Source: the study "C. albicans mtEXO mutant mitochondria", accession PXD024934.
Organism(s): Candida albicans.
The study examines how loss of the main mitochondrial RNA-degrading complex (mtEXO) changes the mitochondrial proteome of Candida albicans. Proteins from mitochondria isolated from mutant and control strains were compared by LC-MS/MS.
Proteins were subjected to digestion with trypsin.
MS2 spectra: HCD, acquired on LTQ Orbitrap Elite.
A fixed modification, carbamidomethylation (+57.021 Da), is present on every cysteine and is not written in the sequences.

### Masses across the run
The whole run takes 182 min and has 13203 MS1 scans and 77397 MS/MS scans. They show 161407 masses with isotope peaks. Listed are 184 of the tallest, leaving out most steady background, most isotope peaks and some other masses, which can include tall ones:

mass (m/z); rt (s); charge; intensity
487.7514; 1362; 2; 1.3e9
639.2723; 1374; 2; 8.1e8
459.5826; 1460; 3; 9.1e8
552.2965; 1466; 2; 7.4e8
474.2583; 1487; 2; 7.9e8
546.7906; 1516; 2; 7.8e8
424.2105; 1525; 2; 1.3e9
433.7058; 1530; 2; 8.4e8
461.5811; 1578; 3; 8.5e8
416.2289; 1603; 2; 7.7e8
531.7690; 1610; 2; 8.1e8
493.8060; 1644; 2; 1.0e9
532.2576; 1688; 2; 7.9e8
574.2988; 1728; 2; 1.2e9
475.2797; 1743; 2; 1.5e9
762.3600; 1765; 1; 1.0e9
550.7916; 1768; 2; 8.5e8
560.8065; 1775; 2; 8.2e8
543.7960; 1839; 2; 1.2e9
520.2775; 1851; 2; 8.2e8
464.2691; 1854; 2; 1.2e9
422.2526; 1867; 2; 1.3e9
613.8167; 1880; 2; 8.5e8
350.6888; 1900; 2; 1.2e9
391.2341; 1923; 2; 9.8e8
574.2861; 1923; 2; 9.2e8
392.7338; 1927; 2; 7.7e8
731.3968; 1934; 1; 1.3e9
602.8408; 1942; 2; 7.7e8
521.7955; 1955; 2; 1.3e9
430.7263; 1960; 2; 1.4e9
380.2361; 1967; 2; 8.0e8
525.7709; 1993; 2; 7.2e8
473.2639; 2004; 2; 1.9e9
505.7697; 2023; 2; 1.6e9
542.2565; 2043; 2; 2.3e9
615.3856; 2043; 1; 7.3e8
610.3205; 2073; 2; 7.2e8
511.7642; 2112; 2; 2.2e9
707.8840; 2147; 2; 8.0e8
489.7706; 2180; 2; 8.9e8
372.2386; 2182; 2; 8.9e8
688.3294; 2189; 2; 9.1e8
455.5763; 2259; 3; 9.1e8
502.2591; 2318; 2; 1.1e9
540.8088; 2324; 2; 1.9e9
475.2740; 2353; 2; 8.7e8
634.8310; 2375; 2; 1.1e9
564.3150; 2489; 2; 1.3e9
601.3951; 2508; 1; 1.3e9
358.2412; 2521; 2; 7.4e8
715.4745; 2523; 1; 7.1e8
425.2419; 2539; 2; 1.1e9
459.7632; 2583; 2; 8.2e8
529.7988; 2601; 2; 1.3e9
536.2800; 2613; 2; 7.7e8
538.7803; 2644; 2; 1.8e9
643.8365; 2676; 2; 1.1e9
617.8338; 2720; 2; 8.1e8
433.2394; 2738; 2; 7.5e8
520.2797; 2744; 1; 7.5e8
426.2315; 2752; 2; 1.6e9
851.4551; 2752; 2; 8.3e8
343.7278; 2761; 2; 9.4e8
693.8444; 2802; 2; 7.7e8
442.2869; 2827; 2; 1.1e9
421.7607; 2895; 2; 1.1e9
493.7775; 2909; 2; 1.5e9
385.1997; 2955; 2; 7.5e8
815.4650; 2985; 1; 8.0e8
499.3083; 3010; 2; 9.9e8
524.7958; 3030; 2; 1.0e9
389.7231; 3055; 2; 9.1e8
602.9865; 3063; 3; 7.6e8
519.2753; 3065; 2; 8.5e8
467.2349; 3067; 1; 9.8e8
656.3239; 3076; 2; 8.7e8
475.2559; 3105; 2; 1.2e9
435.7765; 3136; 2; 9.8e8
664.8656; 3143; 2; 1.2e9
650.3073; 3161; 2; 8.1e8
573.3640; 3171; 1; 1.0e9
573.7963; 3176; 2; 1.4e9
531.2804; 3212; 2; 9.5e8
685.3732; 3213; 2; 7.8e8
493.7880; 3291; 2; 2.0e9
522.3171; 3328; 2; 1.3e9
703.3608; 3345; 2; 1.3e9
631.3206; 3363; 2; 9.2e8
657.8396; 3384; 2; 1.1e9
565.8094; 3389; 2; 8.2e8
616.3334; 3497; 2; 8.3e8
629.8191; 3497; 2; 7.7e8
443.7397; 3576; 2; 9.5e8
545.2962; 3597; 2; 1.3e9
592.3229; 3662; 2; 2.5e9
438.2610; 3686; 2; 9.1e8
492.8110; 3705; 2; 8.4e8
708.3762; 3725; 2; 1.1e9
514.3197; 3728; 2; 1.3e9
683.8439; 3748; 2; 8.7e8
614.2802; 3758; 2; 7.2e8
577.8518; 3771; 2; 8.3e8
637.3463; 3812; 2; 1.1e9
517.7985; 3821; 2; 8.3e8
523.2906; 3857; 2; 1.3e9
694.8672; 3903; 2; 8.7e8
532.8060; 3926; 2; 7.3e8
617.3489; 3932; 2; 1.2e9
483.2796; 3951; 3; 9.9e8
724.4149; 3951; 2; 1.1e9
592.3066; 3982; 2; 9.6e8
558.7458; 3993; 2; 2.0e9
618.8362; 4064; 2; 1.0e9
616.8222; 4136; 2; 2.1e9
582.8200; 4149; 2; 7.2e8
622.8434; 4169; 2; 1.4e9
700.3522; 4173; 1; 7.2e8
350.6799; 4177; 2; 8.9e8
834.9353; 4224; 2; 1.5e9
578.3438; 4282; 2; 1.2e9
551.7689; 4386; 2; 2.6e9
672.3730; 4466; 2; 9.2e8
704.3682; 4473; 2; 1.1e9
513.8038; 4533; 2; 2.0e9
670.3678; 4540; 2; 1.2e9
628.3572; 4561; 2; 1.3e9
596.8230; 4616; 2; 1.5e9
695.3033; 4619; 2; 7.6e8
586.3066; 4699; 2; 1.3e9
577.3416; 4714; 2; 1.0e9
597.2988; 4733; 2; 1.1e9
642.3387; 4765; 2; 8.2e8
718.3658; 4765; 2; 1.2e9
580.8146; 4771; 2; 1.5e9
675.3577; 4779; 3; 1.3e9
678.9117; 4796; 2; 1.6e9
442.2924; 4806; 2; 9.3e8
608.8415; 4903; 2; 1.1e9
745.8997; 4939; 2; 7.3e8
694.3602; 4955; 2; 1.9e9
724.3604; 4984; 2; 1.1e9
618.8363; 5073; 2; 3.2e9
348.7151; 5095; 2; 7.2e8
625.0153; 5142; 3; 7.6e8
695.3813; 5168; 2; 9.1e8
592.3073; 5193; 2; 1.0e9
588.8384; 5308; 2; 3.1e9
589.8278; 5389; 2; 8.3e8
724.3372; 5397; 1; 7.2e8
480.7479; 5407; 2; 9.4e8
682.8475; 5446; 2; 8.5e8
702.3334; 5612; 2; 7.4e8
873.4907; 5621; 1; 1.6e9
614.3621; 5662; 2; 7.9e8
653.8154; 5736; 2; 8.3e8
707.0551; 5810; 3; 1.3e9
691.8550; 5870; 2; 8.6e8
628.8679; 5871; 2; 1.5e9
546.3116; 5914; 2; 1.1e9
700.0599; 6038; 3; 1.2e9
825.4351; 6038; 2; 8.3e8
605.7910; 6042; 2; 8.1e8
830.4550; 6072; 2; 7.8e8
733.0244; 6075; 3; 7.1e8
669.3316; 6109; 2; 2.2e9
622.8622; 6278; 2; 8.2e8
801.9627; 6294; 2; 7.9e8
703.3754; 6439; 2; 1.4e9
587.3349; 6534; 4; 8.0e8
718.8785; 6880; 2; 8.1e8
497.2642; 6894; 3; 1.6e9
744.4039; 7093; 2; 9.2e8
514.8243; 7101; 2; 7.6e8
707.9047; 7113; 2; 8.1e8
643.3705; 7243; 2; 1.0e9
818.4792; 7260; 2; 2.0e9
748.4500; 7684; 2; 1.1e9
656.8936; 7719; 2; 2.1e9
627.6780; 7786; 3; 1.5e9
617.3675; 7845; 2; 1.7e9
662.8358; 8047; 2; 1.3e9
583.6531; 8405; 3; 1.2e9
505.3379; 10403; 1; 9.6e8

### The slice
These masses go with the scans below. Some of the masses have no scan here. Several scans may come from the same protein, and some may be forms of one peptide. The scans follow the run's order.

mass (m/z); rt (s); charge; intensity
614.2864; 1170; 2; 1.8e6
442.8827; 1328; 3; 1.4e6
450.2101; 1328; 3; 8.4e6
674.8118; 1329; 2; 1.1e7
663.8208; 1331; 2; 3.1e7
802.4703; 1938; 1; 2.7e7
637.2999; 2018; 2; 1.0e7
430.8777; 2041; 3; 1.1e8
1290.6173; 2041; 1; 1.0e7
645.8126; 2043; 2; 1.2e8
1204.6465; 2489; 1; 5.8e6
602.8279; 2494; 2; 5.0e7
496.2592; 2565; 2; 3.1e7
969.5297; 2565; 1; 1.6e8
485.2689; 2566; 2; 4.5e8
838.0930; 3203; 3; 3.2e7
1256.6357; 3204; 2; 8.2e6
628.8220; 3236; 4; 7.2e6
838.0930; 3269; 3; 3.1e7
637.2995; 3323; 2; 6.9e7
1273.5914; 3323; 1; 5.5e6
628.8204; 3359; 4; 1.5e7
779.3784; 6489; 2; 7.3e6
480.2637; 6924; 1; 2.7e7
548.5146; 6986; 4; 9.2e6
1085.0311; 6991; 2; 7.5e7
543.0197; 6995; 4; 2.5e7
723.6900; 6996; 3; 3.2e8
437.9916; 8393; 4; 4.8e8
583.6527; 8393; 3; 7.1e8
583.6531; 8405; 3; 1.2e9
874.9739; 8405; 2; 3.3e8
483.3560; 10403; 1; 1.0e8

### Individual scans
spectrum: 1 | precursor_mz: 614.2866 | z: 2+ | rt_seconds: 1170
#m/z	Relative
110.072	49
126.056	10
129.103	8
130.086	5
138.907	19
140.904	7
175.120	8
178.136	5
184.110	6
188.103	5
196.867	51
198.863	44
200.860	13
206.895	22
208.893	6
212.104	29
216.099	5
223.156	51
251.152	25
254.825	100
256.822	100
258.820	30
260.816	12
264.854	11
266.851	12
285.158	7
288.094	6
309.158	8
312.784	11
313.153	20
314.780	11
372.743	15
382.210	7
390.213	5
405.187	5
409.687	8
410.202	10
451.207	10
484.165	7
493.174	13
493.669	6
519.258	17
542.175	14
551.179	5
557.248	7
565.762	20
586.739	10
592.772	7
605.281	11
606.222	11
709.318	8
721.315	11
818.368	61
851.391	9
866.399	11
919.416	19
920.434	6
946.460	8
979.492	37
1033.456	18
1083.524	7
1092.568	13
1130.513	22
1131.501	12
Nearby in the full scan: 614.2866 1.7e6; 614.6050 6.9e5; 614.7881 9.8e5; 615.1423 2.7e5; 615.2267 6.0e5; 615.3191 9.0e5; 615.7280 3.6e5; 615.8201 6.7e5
Putative peptide: PPNTPSDEQSR (99%)
Source protein: Acetyl-CoA hydrolase (ACH1, P83773)
Fragment assignments:
175.120,y1
390.213,y3
519.258,y4
721.315,y6
818.368,y7
409.687,y7++
919.416,y8
1033.456,y9
1130.513,y10
565.762,y10++
309.158,b3
410.202,b4
709.318,b7
451.207,y8-H2O++
557.248,y10-NH3++
382.210,a4
605.281,precursor-H2O++
313.153,int(PNT)

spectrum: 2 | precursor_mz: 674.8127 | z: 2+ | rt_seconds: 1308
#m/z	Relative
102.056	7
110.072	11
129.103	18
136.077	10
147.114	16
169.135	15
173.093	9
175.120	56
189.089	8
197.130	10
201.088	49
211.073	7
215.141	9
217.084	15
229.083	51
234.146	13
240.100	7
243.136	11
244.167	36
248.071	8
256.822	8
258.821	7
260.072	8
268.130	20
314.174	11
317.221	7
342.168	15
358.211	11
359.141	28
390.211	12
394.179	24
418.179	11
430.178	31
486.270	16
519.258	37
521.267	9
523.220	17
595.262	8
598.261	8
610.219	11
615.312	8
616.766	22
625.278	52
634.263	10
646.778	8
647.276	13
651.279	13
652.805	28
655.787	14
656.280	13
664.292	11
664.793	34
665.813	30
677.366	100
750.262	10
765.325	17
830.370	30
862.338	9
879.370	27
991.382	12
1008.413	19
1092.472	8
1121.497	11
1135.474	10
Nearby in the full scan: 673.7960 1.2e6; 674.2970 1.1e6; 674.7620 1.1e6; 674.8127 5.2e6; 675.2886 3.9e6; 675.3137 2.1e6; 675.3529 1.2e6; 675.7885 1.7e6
Putative peptide: VPPNTPSDEQSR plus a sodium ion in place of a proton (+21.982 Da), site not determined (40%)
Source protein: Acetyl-CoA hydrolase (ACH1, P83773), if the peptide is right
Fragment assignments:
175.120,y1
390.211,y3
519.258,y4
625.278,y11++
197.130,b2
830.370,b8
1135.474,y10-NH3
616.766,y11-NH3++
169.135,a2
665.813,precursor-H2O++
102.056,imm(E)

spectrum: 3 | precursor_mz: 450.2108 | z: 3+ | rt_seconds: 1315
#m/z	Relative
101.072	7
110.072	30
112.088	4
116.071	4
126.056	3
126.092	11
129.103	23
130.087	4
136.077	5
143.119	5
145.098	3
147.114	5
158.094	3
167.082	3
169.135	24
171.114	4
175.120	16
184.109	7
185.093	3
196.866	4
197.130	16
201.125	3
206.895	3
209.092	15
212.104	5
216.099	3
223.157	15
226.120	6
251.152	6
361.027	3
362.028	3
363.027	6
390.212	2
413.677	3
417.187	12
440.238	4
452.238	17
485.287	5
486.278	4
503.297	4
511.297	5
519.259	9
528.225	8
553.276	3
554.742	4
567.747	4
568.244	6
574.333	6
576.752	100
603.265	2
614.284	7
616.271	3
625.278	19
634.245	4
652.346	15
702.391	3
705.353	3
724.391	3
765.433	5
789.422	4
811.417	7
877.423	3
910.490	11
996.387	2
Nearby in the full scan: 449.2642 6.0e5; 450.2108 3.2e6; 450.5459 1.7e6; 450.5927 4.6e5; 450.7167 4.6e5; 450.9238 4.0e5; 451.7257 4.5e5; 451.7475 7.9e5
Compared with scan 1, this peptide measures about 121.05 Da heavier. Recurring here: scan 1's y1, y3 and y4.
Putative peptide: VPPNTPSDEQSR and a sodium ion in place of a proton (+21.982 Da), position not fixed by the fragments (90%)
Source protein: Acetyl-CoA hydrolase (ACH1, P83773)
Fragment assignments:
175.120,y1
390.212,y3
519.259,y4
528.225,y9++
576.752,y10++
625.278,y11++
417.187,y11+++
197.130,b2
158.094,y1-NH3
567.747,y10-H2O++
568.244,y10-NH3++
616.271,y11-H2O++
169.135,a2
634.245,int(PNTPSD(+21.98))
101.072,imm(Q)
112.088,imm(R-NH3)

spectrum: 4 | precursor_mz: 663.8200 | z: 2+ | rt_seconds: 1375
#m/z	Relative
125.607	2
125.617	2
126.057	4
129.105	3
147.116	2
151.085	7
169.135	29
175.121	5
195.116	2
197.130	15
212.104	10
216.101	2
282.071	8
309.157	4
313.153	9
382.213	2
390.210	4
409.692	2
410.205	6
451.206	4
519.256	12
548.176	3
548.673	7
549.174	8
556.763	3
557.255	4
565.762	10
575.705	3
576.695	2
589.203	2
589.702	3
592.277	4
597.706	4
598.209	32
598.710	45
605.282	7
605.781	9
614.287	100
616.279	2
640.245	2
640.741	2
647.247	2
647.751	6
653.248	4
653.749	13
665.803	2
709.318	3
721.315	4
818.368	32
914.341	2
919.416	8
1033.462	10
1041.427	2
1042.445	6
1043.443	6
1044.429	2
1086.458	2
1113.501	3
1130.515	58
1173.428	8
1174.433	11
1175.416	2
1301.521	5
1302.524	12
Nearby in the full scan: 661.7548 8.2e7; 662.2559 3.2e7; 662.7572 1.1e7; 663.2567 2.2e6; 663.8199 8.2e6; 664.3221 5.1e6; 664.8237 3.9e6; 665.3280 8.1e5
Against scan 3, this peptide measures about 21.99 Da lighter. Shared peaks include that scan's b2, y1, y3 and y4. Shifted by that mass, divided by the ion's charge: scan 3's y10++ to 565.762, y11++ to 614.287.
Putative peptide: VPPNTPSDEQSR (99%)
Source protein: Acetyl-CoA hydrolase (ACH1, P83773)
Fragment assignments:
175.121,y1
390.210,y3
519.256,y4
721.315,y6
818.368,y7
409.692,y7++
919.416,y8
1033.462,y9
1130.515,y10
565.762,y10++
614.287,y11++
197.130,b2
451.206,y8-H2O++
605.282,y11-H2O++
605.781,y11-NH3++
169.135,a2
212.104,int(PN)
216.101,int(NT)
309.157,int(PPN)
313.153,int(PNT)
410.205,int(PPNT)

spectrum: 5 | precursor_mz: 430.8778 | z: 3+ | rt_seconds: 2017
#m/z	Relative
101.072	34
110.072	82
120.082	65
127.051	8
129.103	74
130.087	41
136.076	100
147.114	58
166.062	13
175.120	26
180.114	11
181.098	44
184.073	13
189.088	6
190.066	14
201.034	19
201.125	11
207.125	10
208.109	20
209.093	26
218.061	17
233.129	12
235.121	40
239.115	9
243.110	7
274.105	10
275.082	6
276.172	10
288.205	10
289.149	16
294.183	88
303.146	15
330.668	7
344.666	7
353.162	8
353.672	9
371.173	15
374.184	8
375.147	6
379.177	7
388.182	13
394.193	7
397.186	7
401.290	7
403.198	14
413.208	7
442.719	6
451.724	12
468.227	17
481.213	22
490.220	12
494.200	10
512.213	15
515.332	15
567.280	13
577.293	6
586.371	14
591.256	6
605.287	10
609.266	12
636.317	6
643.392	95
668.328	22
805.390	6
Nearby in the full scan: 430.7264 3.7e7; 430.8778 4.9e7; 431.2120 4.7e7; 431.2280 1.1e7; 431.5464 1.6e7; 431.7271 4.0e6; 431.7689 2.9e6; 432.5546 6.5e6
Putative peptide: QPYPHTSADFK (99%)
Source protein: Acetyl-CoA hydrolase (ACH1, P83773)
Fragment assignments:
147.114,y1
294.183,y2
567.280,y5
668.328,y6
805.390,y7
403.198,y7++
451.724,y8++
129.103,y1-H2O
130.087,y1-NH3
276.172,y2-H2O
394.193,y7-H2O++
442.719,y8-H2O++
208.109,b2-H2O
209.093,b2-NH3
371.173,b3-H2O
468.227,b4-H2O
605.287,b5-H2O
303.146,b5-H2O++
353.672,b6-H2O++
397.186,b7-H2O++
490.220,b9-H2O++
101.072,a1
189.088,int(TS)
207.125,int(PH-CO)
235.121,int(PH)
239.115,int(HT)
274.105,int(SAD)
609.266,int(PHTSAD)
110.072,imm(H)
120.082,imm(F)
136.076,imm(Y)
Apparently also in the isolation window: GCGANILR, charge 2, m/z 430.73; its peaks: y1 175.120, b2 218.061, b3 275.082, y2 288.205, y3 401.290, y4 515.332, y5 586.371, y6 643.392

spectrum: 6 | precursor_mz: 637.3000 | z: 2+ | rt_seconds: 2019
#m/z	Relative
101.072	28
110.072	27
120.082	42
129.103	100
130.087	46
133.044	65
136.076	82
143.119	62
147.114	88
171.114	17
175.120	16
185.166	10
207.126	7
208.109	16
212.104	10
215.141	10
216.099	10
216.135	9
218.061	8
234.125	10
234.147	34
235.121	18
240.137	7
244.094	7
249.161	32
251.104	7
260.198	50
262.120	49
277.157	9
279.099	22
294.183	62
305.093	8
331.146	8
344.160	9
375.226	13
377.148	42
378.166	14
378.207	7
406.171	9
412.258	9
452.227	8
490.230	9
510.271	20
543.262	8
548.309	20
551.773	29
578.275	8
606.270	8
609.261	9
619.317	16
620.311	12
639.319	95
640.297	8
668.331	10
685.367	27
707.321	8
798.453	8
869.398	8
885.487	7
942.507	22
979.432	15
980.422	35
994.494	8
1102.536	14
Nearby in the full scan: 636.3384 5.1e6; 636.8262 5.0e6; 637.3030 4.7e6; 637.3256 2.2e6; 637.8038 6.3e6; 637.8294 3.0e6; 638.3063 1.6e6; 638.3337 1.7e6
Relative to scan 5, the neutral mass is about 17.03 Da lighter. Recurring here: that scan's y1, y2 and y6.
Putative peptide: (-17.03)-QPYPHTSADFK (90%)
Source protein: Acetyl-CoA hydrolase (ACH1, P83773)
Fragment assignments:
147.114,y1
294.183,y2
668.331,y6
606.270,b5
707.321,b6
980.422,b9
129.103,y1-H2O
130.087,y1-NH3
277.157,y2-NH3
344.160,a3
578.275,a5
101.072,imm(Q)
110.072,imm(H)
120.082,imm(F)
136.076,imm(Y)
Apparently also in the isolation window: GLCGSIHSQVSK, charge 2, m/z 636.82; its peaks: b2 171.114, y2 234.147, b3 331.146, y5 548.309, y6 685.367, y7 798.453, y8 885.487, y9 942.507, y10 1102.536

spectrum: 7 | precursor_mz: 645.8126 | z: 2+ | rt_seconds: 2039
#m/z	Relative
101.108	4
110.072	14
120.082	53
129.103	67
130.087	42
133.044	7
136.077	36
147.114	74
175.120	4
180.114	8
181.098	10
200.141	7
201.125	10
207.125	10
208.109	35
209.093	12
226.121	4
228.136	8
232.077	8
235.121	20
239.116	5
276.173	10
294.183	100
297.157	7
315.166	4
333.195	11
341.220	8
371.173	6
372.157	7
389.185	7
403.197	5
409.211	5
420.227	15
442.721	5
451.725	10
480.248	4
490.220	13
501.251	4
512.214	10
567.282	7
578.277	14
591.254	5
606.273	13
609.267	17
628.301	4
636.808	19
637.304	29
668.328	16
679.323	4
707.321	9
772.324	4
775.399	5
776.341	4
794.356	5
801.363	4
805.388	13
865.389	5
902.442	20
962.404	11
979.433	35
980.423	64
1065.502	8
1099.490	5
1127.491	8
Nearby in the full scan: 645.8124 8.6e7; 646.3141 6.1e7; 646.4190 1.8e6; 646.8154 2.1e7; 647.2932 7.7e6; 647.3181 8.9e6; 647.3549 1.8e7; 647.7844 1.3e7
Same neutral mass as scan 5, in a different charge state and at about the same time. Recurring here: scan 5's y1, y2, y5, y6, y7, y7++ and y8++.
Putative peptide: QPYPHTSADFK (99%)
Source protein: Acetyl-CoA hydrolase (ACH1, P83773)
Fragment assignments:
147.114,y1
294.183,y2
409.211,y3
480.248,y4
567.282,y5
668.328,y6
805.388,y7
403.197,y7++
902.442,y8
451.725,y8++
1065.502,y9
226.121,b2
389.185,b3
129.103,y1-H2O
130.087,y1-NH3
276.173,y2-H2O
442.721,y8-H2O++
208.109,b2-H2O
209.093,b2-NH3
371.173,b3-H2O
372.157,b3-NH3
606.273,b5-NH3
707.321,b6-NH3
794.356,b7-NH3
865.389,b8-NH3
979.433,b9-H2O
980.423,b9-NH3
490.220,b9-H2O++
1127.491,b10-NH3
636.808,precursor-H2O++
637.304,precursor-NH3++
207.125,int(PH-CO)
235.121,int(PH)
239.116,int(HT)
609.267,int(PHTSAD)
101.108,imm(K)
110.072,imm(H)
120.082,imm(F)
136.077,imm(Y)

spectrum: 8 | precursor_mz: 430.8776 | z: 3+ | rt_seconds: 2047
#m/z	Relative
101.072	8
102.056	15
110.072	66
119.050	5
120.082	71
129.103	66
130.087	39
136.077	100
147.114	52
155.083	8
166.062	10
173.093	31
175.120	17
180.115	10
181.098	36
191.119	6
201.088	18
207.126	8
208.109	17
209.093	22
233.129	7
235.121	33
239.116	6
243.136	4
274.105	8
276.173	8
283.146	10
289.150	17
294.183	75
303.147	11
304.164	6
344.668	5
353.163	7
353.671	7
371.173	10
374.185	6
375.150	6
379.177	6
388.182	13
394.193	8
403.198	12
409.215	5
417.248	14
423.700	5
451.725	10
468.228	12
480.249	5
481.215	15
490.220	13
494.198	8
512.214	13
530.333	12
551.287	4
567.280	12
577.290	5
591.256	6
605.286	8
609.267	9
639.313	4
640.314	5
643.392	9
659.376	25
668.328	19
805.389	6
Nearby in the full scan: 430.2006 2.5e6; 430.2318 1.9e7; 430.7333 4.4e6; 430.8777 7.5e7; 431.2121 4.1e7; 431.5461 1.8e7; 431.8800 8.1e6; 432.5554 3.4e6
The same neutral mass as scan 7, at another charge and at about the same time. Shared peaks include that scan's y2, y3, y4, y5, y6, y7, y7++ and y8++.
Putative peptide: QPYPHTSADFK (99%)
Source protein: Acetyl-CoA hydrolase (ACH1, P83773)
Fragment assignments:
147.114,y1
294.183,y2
409.215,y3
480.249,y4
567.280,y5
668.328,y6
805.389,y7
403.198,y7++
451.725,y8++
129.103,y1-H2O
130.087,y1-NH3
276.173,y2-H2O
394.193,y7-H2O++
208.109,b2-H2O
209.093,b2-NH3
371.173,b3-H2O
468.228,b4-H2O
605.286,b5-H2O
303.147,b5-H2O++
353.671,b6-H2O++
490.220,b9-H2O++
101.072,a1
207.126,int(PH-CO)
235.121,int(PH)
239.116,int(HT)
274.105,int(SAD)
609.267,int(PHTSAD)
110.072,imm(H)
120.082,imm(F)
136.077,imm(Y)

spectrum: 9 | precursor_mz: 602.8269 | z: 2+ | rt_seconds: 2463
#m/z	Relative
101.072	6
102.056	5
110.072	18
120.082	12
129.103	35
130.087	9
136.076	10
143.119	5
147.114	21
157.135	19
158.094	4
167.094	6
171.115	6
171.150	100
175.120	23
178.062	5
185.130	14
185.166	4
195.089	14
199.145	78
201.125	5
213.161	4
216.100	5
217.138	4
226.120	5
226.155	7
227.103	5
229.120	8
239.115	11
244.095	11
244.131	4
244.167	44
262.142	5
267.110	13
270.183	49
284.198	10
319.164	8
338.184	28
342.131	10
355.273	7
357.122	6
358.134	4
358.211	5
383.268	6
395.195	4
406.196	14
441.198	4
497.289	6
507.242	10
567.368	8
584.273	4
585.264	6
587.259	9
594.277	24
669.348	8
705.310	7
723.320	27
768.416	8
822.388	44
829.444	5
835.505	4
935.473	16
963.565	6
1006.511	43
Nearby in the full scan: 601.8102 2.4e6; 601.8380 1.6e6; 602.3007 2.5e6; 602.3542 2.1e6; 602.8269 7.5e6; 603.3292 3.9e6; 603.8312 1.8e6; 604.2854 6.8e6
Putative peptide: VVAIVESTSGDK (99%)
Source protein: Acetyl-CoA hydrolase (ACH1, P83773)
Fragment assignments:
147.114,y1
262.142,y2
319.164,y3
406.196,y4
507.242,y5
594.277,y6
723.320,y7
822.388,y8
935.473,y9
1006.511,y10
199.145,b2
270.183,b3
383.268,b4
129.103,y1-H2O
130.087,y1-NH3
244.131,y2-H2O
705.310,y7-H2O
171.150,a2
355.273,a4
143.119,int(VA-CO)
157.135,int(AI-CO)
171.115,int(VA)
185.130,int(AI)
185.166,int(IV-CO)
201.125,int(VE-CO)
213.161,int(IV)
229.120,int(VE)
284.198,int(VAI)
102.056,imm(E)

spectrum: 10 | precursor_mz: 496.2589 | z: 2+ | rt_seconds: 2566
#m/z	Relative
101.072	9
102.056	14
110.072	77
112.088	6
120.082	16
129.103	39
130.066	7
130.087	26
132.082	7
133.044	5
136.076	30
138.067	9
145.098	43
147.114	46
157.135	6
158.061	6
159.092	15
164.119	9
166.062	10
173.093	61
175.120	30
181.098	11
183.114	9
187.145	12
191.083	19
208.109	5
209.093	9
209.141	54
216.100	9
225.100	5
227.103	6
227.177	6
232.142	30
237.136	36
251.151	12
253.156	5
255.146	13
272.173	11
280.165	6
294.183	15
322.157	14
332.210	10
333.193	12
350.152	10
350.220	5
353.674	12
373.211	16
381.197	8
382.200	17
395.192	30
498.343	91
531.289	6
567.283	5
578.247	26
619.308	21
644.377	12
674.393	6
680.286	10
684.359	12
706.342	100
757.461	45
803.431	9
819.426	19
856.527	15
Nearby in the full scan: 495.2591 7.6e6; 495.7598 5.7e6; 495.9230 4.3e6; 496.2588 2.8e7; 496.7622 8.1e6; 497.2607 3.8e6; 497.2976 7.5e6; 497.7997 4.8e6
Putative peptide: TAIPVDPEK plus a sodium ion in place of a proton (+21.982 Da), site not determined (90%)
Source protein: Acetyl-CoA hydrolase (ACH1, P83773)
Fragment assignments:
147.114,y1
395.192,y3
706.342,y6
353.674,y6++
819.426,y7
173.093,b2
129.103,y1-H2O
130.087,y1-NH3
145.098,a2

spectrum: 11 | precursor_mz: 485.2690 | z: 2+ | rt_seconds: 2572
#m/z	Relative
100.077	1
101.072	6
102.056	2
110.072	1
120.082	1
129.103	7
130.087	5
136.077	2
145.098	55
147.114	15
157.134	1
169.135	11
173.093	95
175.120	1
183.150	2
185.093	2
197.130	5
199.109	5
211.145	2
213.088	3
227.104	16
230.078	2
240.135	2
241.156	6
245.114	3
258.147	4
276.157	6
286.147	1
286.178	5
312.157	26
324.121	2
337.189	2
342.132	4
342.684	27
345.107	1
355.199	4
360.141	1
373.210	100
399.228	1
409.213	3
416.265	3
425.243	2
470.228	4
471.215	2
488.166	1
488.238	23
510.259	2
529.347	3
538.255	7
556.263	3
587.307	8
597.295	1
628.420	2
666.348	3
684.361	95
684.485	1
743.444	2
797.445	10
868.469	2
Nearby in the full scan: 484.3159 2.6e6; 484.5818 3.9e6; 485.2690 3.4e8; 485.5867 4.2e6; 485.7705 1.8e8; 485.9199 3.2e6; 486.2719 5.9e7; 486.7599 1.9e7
Compared with scan 10, the neutral mass is about 21.98 Da lighter. The peaks in common include scan 10's b2 and y1. Shifted by that mass, divided by the ion's charge: scan 10's y3 to 373.210, y6 to 684.361, y6++ to 342.684, y7 to 797.445.
Putative peptide: TAIPVDPEK (99%)
Source protein: Acetyl-CoA hydrolase (ACH1, P83773)
Fragment assignments:
147.114,y1
276.157,y2
373.210,y3
488.238,y4
587.307,y5
684.361,y6
342.684,y6++
797.445,y7
399.228,y7++
173.093,b2
286.178,b3
129.103,y1-H2O
130.087,y1-NH3
258.147,y2-H2O
355.199,y3-H2O
470.228,y4-H2O
471.215,y4-NH3
666.348,y6-H2O
145.098,a2
169.135,int(PV-CO)
183.150,int(IP-CO)
185.093,int(DP-CO)
197.130,int(PV)
199.109,int(PE-CO)
211.145,int(IP)
213.088,int(DP)
227.104,int(PE)
312.157,int(PVD)
324.121,int(DPE-H2O)
342.132,int(DPE)
409.213,int(PVDP)
425.243,int(IPVD)
538.255,int(PVDPE)
102.056,imm(E)

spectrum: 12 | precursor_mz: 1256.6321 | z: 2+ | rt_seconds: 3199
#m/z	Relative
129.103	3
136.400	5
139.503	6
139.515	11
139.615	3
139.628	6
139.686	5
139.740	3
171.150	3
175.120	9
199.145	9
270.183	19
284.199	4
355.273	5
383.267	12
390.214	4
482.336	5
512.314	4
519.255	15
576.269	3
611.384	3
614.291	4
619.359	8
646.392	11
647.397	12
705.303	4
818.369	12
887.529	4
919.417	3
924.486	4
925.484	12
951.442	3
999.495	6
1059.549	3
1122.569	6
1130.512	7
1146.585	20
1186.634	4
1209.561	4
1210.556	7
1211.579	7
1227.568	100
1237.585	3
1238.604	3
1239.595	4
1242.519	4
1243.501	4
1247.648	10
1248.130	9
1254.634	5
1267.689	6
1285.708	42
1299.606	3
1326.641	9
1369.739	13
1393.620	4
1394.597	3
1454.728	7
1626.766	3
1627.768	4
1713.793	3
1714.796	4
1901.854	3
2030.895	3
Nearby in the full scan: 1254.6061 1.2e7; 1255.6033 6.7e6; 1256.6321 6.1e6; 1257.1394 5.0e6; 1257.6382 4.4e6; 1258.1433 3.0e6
Against scan 4, this peptide measures about 1185.62 Da heavier. The peaks in common include that scan's y1, y3, y4, y7, y8 and y10.
Putative peptide: VVAIVESTSGDKVPPNTPSDEQSR (99%)
Source protein: Acetyl-CoA hydrolase (ACH1, P83773)
Fragment assignments:
175.120,y1
390.214,y3
519.255,y4
818.369,y7
919.417,y8
1130.512,y10
1227.568,y11
1326.641,y12
1454.728,y13
1626.766,y15
951.442,y18++
199.145,b2
270.183,b3
383.267,b4
482.336,b5
611.384,b6
1186.634,b12
1285.708,b13
1209.561,y11-H2O
1267.689,b13-H2O
171.150,a2
355.273,a4
1248.130,precursor-NH3++
284.199,int(VAI)
1627.768,y15 iso1

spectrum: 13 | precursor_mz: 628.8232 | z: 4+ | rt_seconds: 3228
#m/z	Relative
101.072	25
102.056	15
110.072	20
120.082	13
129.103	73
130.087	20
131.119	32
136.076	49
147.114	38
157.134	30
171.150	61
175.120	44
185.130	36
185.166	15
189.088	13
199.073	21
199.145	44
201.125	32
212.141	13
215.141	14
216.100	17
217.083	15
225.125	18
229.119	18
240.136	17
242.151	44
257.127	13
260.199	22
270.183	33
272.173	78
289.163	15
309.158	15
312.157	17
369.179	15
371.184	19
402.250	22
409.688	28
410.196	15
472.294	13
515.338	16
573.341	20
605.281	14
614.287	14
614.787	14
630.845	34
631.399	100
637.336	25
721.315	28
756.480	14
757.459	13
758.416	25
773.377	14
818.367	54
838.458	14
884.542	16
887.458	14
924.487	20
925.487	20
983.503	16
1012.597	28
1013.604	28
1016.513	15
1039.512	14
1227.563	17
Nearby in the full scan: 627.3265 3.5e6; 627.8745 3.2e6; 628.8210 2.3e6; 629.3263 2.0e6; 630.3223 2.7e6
The same neutral mass as scan 12, in a different charge state and at about the same time. The peaks in common include that scan's b2, b3, y1, y7 and y11.
Putative peptide: VVAIVESTSGDKVPPNTPSDEQSR (90%)
Source protein: Acetyl-CoA hydrolase (ACH1, P83773)
Fragment assignments:
175.120,y1
721.315,y6
818.367,y7
409.688,y7++
1227.563,y11
614.287,y11++
199.145,b2
270.183,b3
605.281,y11-H2O++
171.150,a2
309.158,int(PPN)
101.072,imm(Q)
102.056,imm(E)
614.787,y11++ iso1
Apparently also in the isolation window: LQQQQLIINR, charge 2, m/z 627.37; its peaks: b2 242.151, y2 289.163, y3 402.250, y6 756.480, y7 884.542, y8 1012.597

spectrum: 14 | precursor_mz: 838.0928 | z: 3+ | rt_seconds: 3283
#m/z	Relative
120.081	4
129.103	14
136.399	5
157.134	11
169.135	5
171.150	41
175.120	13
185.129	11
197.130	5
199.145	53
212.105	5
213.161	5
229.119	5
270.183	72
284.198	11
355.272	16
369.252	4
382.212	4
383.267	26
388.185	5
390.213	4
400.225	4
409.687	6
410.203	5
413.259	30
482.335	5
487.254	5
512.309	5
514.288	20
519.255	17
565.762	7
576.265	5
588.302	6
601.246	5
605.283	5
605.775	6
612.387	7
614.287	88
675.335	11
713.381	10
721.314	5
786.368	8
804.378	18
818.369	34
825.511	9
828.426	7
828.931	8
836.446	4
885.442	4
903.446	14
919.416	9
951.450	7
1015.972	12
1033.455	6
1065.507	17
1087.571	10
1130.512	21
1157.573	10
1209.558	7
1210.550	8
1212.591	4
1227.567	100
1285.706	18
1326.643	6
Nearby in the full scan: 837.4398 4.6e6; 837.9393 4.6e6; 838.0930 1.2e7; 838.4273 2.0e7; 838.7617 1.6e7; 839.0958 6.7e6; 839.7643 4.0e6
Same neutral mass as scan 12, at another charge. Shared peaks include scan 12's y3, y4, y7, y8, y10, y11, y12 and y18++.
Putative peptide: VVAIVESTSGDKVPPNTPSDEQSR (99%)
Source protein: Acetyl-CoA hydrolase (ACH1, P83773)
Fragment assignments:
175.120,y1
390.213,y3
519.255,y4
721.314,y6
818.369,y7
409.687,y7++
919.416,y8
1033.455,y9
1130.512,y10
565.762,y10++
1227.567,y11
614.287,y11++
1326.643,y12
951.450,y18++
1015.972,y19++
1065.507,y20++
1157.573,y22++
199.145,b2
270.183,b3
383.267,b4
482.335,b5
1285.706,b13
1209.558,y11-H2O
1210.550,y11-NH3
605.283,y11-H2O++
605.775,y11-NH3++
171.150,a2
355.272,a4
157.134,int(AI-CO)
169.135,int(VP-CO)
185.129,int(AI)
197.130,int(VP)
212.105,int(PN)
213.161,int(IV)
229.119,int(VE)
284.198,int(VAI)
388.185,int(SGDK)
410.203,int(PPNT)

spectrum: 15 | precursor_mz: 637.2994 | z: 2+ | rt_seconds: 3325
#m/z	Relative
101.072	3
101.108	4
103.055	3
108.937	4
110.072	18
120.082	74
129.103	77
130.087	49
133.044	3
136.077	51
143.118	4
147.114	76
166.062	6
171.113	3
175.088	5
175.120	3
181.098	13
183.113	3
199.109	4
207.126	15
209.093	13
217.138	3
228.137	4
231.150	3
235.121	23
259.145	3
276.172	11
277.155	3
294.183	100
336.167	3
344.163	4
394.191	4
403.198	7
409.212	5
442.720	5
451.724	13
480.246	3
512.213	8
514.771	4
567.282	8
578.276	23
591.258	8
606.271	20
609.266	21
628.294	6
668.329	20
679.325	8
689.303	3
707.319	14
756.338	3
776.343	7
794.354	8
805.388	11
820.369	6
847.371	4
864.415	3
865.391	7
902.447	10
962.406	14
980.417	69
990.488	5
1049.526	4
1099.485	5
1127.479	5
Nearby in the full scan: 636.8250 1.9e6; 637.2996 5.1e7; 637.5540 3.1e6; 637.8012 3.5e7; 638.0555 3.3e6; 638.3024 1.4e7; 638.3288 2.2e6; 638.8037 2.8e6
Same precursor as scan 6, but 22 min later. Recurring here: that scan's b5, b6, b9, y1, y2 and y6.
Putative peptide: (-17.03)-QPYPHTSADFK (99%)
Source protein: Acetyl-CoA hydrolase (ACH1, P83773)
Fragment assignments:
147.114,y1
294.183,y2
409.212,y3
480.246,y4
567.282,y5
668.329,y6
805.388,y7
403.198,y7++
902.447,y8
451.724,y8++
209.093,b2
606.271,b5
707.319,b6
794.354,b7
865.391,b8
980.417,b9
1127.479,b10
129.103,y1-H2O
130.087,y1-NH3
276.172,y2-H2O
277.155,y2-NH3
394.191,y7-H2O++
442.720,y8-H2O++
689.303,b6-H2O
776.343,b7-H2O
847.371,b8-H2O
962.406,b9-H2O
181.098,a2
344.163,a3
578.276,a5
679.325,a6
1099.485,a10
628.294,precursor-H2O++
207.126,int(PH-CO)
235.121,int(PH)
336.167,int(PHT)
609.266,int(PHTSAD)
101.072,imm(Q)
101.108,imm(K)
110.072,imm(H)
120.082,imm(F)
136.077,imm(Y)

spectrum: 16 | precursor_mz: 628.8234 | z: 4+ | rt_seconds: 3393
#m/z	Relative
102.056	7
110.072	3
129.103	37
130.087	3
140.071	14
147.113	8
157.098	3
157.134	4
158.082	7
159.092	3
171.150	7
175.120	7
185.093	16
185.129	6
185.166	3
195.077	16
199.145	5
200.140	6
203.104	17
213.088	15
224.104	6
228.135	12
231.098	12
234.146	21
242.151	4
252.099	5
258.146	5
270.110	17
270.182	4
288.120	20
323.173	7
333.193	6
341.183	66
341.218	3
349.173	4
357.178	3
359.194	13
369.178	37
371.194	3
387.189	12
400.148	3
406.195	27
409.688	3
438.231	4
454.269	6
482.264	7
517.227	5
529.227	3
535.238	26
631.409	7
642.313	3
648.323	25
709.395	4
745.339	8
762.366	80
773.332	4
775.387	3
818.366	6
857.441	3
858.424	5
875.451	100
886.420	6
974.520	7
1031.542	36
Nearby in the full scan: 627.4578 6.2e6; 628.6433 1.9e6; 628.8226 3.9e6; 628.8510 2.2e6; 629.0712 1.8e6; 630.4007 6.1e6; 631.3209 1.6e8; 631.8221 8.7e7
The same precursor as scan 13, but 3 min later. The peaks in common include scan 13's b2, b3, y1, y7 and y7++.
Putative peptide: VVAIVESTSGDKVPPNTPSDEQSR (55%)
Source protein: Acetyl-CoA hydrolase (ACH1, P83773), if the peptide is right
Fragment assignments:
175.120,y1
818.366,y7
409.688,y7++
199.145,b2
270.182,b3
171.150,a2
102.056,imm(E)

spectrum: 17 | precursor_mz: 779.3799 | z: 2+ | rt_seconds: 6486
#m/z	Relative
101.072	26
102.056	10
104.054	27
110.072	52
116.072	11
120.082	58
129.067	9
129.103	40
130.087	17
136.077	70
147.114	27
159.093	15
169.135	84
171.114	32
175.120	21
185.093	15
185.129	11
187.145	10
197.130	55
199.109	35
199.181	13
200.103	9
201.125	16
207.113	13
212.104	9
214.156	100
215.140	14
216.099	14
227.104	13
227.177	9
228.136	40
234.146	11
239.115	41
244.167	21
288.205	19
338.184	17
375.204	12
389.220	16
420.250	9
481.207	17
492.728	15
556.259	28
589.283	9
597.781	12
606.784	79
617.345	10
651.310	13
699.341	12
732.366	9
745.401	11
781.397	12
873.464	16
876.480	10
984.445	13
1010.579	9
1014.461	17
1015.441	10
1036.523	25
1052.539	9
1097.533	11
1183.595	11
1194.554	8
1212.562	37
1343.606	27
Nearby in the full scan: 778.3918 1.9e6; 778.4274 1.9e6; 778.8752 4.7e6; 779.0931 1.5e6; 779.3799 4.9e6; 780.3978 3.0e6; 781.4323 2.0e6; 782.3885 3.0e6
Putative peptide: TPSFEGIHDIDMPV (50%)
Source protein: Acetyl-CoA hydrolase (ACH1, P83773), if the peptide is right
Fragment assignments:
215.140,y2
199.109,b2
732.366,b7
984.445,b9
492.728,b9++
1097.533,b10
1212.562,b11
606.784,b11++
1343.606,b12
197.130,y2-H2O
1194.554,b11-H2O
597.781,b11-H2O++
171.114,a2
481.207,int(HDID)
102.056,imm(E)
104.054,imm(M)
110.072,imm(H)
120.082,imm(F)

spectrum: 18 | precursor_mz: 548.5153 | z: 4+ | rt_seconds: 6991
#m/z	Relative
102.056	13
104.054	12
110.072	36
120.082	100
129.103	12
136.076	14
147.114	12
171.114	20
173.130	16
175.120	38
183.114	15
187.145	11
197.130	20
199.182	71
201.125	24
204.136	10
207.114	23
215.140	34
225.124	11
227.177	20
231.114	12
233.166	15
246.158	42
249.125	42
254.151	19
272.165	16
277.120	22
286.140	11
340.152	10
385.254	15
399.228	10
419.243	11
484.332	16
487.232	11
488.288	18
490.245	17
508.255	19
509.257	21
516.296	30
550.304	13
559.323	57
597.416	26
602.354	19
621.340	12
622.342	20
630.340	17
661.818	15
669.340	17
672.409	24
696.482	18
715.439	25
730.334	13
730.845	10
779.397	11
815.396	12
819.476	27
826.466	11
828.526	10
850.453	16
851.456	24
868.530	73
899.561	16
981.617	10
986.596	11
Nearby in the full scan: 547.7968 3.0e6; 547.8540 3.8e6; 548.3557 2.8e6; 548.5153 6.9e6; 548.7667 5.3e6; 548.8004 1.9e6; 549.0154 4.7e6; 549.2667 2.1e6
Putative peptide: TPSFEGIHDIDMPVNPPFR + a sodium ion in place of a proton (+21.982 Da) (site open) (75%)
Source protein: Acetyl-CoA hydrolase (ACH1, P83773), if the peptide is right
Fragment assignments:
175.120,y1
419.243,y3
516.296,y4
630.340,y5
826.466,y7
661.818,y11++
487.232,y12+++
815.396,y14++
286.140,b3
171.114,a2
102.056,imm(E)
104.054,imm(M)
110.072,imm(H)
120.082,imm(F)

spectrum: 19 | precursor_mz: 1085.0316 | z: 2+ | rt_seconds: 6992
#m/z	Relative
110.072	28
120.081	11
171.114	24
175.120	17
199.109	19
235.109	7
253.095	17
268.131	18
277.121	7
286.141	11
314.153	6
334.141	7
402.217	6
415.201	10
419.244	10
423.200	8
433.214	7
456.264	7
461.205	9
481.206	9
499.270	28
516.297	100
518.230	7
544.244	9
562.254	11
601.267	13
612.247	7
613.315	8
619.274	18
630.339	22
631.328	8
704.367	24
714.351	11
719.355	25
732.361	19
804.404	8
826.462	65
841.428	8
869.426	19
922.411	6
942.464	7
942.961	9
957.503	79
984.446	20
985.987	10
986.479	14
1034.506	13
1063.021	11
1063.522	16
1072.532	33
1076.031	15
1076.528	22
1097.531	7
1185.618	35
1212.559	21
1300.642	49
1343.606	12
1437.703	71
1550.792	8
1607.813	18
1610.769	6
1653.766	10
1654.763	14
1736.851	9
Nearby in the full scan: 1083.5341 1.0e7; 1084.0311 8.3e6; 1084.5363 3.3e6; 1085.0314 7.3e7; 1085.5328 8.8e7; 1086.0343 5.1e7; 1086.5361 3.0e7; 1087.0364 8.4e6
Putative peptide: TPSFEGIHDIDMPVNPPFR (99%)
Source protein: Acetyl-CoA hydrolase (ACH1, P83773)
Fragment assignments:
175.120,y1
419.244,y3
516.297,y4
630.339,y5
826.462,y7
957.503,y8
1072.532,y9
1185.618,y10
1300.642,y11
1437.703,y12
719.355,y12++
1550.792,y13
1607.813,y14
804.404,y14++
1736.851,y15
942.464,y16++
985.987,y17++
1034.506,y18++
199.109,b2
286.141,b3
433.214,b4
562.254,b5
619.274,b6
732.361,b7
869.426,b8
984.446,b9
1097.531,b10
1212.559,b11
1343.606,b12
1653.766,b15
402.217,y3-NH3
499.270,y4-NH3
613.315,y5-NH3
268.131,b3-H2O
415.201,b4-H2O
544.244,b5-H2O
601.267,b6-H2O
714.351,b7-H2O
171.114,a2
704.367,a7
841.428,a8
1076.031,precursor-H2O++
1076.528,precursor-NH3++
235.109,int(SF)
253.095,int(HD)
277.121,int(FE)
334.141,int(FEG)
423.200,int(GIHD)
461.205,int(PSFE)
481.206,int(HDID)
518.230,int(PSFEG)
110.072,imm(H)
120.081,imm(F)
942.961,y16++ iso1
1654.763,b15 iso1

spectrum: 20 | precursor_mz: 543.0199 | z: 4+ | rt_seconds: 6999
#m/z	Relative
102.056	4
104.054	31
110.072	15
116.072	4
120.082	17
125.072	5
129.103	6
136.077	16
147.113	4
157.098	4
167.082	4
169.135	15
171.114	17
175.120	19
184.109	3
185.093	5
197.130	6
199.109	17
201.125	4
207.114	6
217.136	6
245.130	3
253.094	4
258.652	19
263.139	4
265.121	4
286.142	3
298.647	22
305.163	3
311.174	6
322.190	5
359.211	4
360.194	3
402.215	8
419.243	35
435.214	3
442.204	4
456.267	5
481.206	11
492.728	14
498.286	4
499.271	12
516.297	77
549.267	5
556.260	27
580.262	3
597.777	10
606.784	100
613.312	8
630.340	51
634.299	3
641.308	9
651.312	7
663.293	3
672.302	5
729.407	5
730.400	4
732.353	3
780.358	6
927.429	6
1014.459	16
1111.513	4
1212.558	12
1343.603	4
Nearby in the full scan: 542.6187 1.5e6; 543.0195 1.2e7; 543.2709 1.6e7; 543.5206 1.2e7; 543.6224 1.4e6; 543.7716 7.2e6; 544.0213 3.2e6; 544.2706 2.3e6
The same neutral mass as scan 19, in a different charge state and at about the same time. The peaks in common include that scan's b2, b3, b11, b12, y1, y3, y4 and y5.
Putative peptide: TPSFEGIHDIDMPVNPPFR (99%)
Source protein: Acetyl-CoA hydrolase (ACH1, P83773)
Fragment assignments:
175.120,y1
322.190,y2
419.243,y3
516.297,y4
258.652,y4++
630.340,y5
729.407,y6
199.109,b2
286.142,b3
435.214,b8++
492.728,b9++
549.267,b10++
1212.558,b11
606.784,b11++
1343.603,b12
672.302,b12++
305.163,y2-NH3
402.215,y3-NH3
498.286,y4-H2O
499.271,y4-NH3
613.312,y5-NH3
597.777,b11-H2O++
663.293,b12-H2O++
171.114,a2
157.098,int(PS-CO)
167.082,int(PS-H2O)
169.135,int(PV-CO)
185.093,int(PS)
197.130,int(PV)
217.136,int(PF-CO)
245.130,int(PF)
253.094,int(HD)
311.174,int(PVN)
481.206,int(HDID)
102.056,imm(E)
104.054,imm(M)
110.072,imm(H)
120.082,imm(F)

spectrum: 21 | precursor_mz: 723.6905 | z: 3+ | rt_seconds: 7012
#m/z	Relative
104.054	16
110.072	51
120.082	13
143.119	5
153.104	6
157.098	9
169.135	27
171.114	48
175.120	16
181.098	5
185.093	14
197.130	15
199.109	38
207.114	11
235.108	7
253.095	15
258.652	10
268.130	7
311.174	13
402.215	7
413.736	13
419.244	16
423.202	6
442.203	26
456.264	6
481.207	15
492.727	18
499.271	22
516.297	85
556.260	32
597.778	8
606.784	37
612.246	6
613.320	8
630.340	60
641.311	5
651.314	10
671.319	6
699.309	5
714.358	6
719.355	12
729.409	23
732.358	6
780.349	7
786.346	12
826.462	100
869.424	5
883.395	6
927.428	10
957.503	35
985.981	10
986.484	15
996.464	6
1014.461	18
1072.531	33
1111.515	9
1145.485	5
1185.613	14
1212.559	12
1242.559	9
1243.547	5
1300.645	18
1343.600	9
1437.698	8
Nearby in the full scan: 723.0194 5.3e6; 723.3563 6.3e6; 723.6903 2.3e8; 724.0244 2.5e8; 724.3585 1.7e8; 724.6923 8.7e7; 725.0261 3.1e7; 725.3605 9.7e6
The same neutral mass as scan 20, in a different charge state and at about the same time. Recurring here: scan 20's b11++, b12, y1, y3, y4, y4++, y5 and y6.
Putative peptide: TPSFEGIHDIDMPVNPPFR (99%)
Source protein: Acetyl-CoA hydrolase (ACH1, P83773)
Fragment assignments:
175.120,y1
419.244,y3
516.297,y4
258.652,y4++
630.340,y5
729.409,y6
826.462,y7
413.736,y7++
957.503,y8
1072.531,y9
1185.613,y10
1300.645,y11
1437.698,y12
719.355,y12++
985.981,y17++
199.109,b2
732.358,b7
869.424,b8
492.727,b9++
1212.559,b11
606.784,b11++
1343.600,b12
402.215,y3-NH3
499.271,y4-NH3
181.098,b2-H2O
268.130,b3-H2O
597.778,b11-H2O++
171.114,a2
157.098,int(PS-CO)
169.135,int(PV-CO)
185.093,int(PS)
197.130,int(PV)
207.114,int(SF-CO)
235.108,int(SF)
253.095,int(HD)
311.174,int(PVN)
423.202,int(GIHD)
481.207,int(HDID)
104.054,imm(M)
110.072,imm(H)
120.082,imm(F)
986.484,y17++ iso1

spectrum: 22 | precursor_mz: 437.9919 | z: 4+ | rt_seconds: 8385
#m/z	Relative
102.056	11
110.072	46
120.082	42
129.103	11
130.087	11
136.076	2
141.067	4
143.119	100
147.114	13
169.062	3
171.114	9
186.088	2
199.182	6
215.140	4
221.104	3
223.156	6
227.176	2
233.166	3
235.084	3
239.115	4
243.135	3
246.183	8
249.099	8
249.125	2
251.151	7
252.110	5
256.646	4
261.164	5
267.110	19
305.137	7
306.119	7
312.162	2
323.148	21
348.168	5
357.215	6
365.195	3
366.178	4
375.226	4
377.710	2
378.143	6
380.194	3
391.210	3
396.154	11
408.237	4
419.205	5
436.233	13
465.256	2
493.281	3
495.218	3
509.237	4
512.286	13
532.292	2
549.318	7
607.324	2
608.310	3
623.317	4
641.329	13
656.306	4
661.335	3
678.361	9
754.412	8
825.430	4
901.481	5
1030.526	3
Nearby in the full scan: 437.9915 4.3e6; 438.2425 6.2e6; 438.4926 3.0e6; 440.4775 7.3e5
Putative peptide: GIANHLIEFLEHEVK (99%)
Source protein: Acetyl-CoA hydrolase (ACH1, P83773)
Fragment assignments:
147.114,y1
246.183,y2
375.226,y3
512.286,y4
256.646,y4++
641.329,y5
754.412,y6
377.710,y6++
901.481,y7
1030.526,y8
465.256,y11+++
171.114,b2
129.103,y1-H2O
130.087,y1-NH3
357.215,y3-H2O
623.317,y5-H2O
312.162,y5-H2O++
143.119,a2
186.088,int(AN)
199.182,int(LI-CO)
215.140,int(IE-CO)
223.156,int(HL-CO)
227.176,int(LI)
239.115,int(EH-CO)
243.135,int(IE)
249.099,int(EH-H2O)
251.151,int(HL)
252.110,int(NH)
267.110,int(EH)
323.148,int(ANH)
348.168,int(HEV-H2O)
365.195,int(NHL)
366.178,int(HEV)
378.143,int(EHE-H2O)
380.194,int(LEH)
396.154,int(EHE)
436.233,int(IANH)
493.281,int(HLIE)
509.237,int(LEHE)
102.056,imm(E)
110.072,imm(H)
120.082,imm(F)

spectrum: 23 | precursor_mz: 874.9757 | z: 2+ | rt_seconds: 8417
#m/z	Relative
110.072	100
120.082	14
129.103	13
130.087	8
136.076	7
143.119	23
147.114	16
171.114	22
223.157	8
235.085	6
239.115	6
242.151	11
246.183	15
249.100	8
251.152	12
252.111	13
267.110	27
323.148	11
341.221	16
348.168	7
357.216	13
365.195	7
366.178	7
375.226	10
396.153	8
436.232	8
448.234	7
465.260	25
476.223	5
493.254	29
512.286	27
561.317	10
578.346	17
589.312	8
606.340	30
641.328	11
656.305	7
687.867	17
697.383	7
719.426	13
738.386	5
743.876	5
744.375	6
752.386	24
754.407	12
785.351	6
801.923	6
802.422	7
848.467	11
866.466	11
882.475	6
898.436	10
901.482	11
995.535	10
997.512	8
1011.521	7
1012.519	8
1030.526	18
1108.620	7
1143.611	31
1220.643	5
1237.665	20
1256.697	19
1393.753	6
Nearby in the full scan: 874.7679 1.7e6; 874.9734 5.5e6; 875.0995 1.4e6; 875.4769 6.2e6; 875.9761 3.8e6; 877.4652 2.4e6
The same neutral mass as scan 22, at another charge. Shared peaks include scan 22's y1, y2, y3, y4, y5, y6, y7 and y8.
Putative peptide: GIANHLIEFLEHEVK (99%)
Source protein: Acetyl-CoA hydrolase (ACH1, P83773)
Fragment assignments:
147.114,y1
246.183,y2
375.226,y3
512.286,y4
641.328,y5
754.407,y6
901.482,y7
1030.526,y8
1143.611,y9
1256.697,y10
1393.753,y11
697.383,y11++
171.114,b2
242.151,b3
493.254,b5
606.340,b6
719.426,b7
848.467,b8
995.535,b9
1108.620,b10
1237.665,b11
687.867,b12++
752.386,b13++
801.923,b14++
129.103,y1-H2O
130.087,y1-NH3
357.216,y3-H2O
1012.519,y8-H2O
476.223,b5-NH3
589.312,b6-NH3
1220.643,b11-NH3
743.876,b13-NH3++
143.119,a2
465.260,a5
578.346,a6
866.466,precursor-NH3++
223.157,int(HL-CO)
239.115,int(EH-CO)
249.100,int(EH-H2O)
251.152,int(HL)
252.111,int(NH)
267.110,int(EH)
323.148,int(ANH)
348.168,int(HEV-H2O)
365.195,int(NHL)
366.178,int(HEV)
396.153,int(EHE)
436.232,int(IANH)
110.072,imm(H)
120.082,imm(F)
744.375,b13-NH3++ iso1
802.422,b14++ iso1

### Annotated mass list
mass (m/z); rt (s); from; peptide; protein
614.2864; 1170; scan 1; PPNTPSDEQSR; ACH1
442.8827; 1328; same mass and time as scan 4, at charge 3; VPPNTPSDEQSR; ACH1
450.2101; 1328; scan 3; VPPNTPSDEQSR with a sodium ion in place of a proton (+21.982 Da); the site is not settled; ACH1
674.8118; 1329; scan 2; VPPNTPSDEQSR and a sodium ion in place of a proton (+21.982 Da), position not fixed by the fragments (only a guess); ACH1, if the peptide is right
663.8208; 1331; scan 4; VPPNTPSDEQSR; ACH1
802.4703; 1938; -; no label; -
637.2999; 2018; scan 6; (-17.03)-QPYPHTSADFK; ACH1
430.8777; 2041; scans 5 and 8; QPYPHTSADFK; ACH1
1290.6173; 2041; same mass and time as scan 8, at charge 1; QPYPHTSADFK; ACH1
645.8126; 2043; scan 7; QPYPHTSADFK; ACH1
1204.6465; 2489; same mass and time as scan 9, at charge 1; VVAIVESTSGDK; ACH1
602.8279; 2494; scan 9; VVAIVESTSGDK; ACH1
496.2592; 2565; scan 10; TAIPVDPEK with a sodium ion in place of a proton (+21.982 Da); the site is not settled; ACH1
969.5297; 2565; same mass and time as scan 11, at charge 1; TAIPVDPEK; ACH1
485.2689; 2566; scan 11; TAIPVDPEK; ACH1
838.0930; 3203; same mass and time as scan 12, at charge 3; VVAIVESTSGDKVPPNTPSDEQSR; ACH1
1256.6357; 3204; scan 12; VVAIVESTSGDKVPPNTPSDEQSR; ACH1
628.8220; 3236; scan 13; VVAIVESTSGDKVPPNTPSDEQSR; ACH1
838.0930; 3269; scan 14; VVAIVESTSGDKVPPNTPSDEQSR; ACH1
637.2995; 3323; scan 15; (-17.03)-QPYPHTSADFK; ACH1
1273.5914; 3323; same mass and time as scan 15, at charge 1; (-17.03)-QPYPHTSADFK; ACH1
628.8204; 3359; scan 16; VVAIVESTSGDKVPPNTPSDEQSR (uncertain); ACH1, if the peptide is right
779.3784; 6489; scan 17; TPSFEGIHDIDMPV (uncertain); ACH1, if the peptide is right
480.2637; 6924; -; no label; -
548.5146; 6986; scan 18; TPSFEGIHDIDMPVNPPFR + a sodium ion in place of a proton (+21.982 Da) (site open) (uncertain); ACH1, if the peptide is right
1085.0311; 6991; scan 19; TPSFEGIHDIDMPVNPPFR; ACH1
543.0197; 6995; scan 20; TPSFEGIHDIDMPVNPPFR; ACH1
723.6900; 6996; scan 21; TPSFEGIHDIDMPVNPPFR; ACH1
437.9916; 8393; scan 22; GIANHLIEFLEHEVK; ACH1
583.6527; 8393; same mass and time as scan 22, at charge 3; GIANHLIEFLEHEVK; ACH1
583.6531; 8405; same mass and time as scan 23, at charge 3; GIANHLIEFLEHEVK; ACH1
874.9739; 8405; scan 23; GIANHLIEFLEHEVK; ACH1
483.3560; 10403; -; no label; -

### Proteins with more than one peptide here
- Scans 1, 3, 4, 5, 6, 7, 8, 9, 10, 11, 12, 13, 14, 15, 19, 20, 21, 22 and 23: 8 peptides of Acetyl-CoA hydrolase (ACH1, P83773). These scans cover residues 181-210 and 214-261 of its 524 residues. Scans 2, 16, 17 and 18 may belong here too.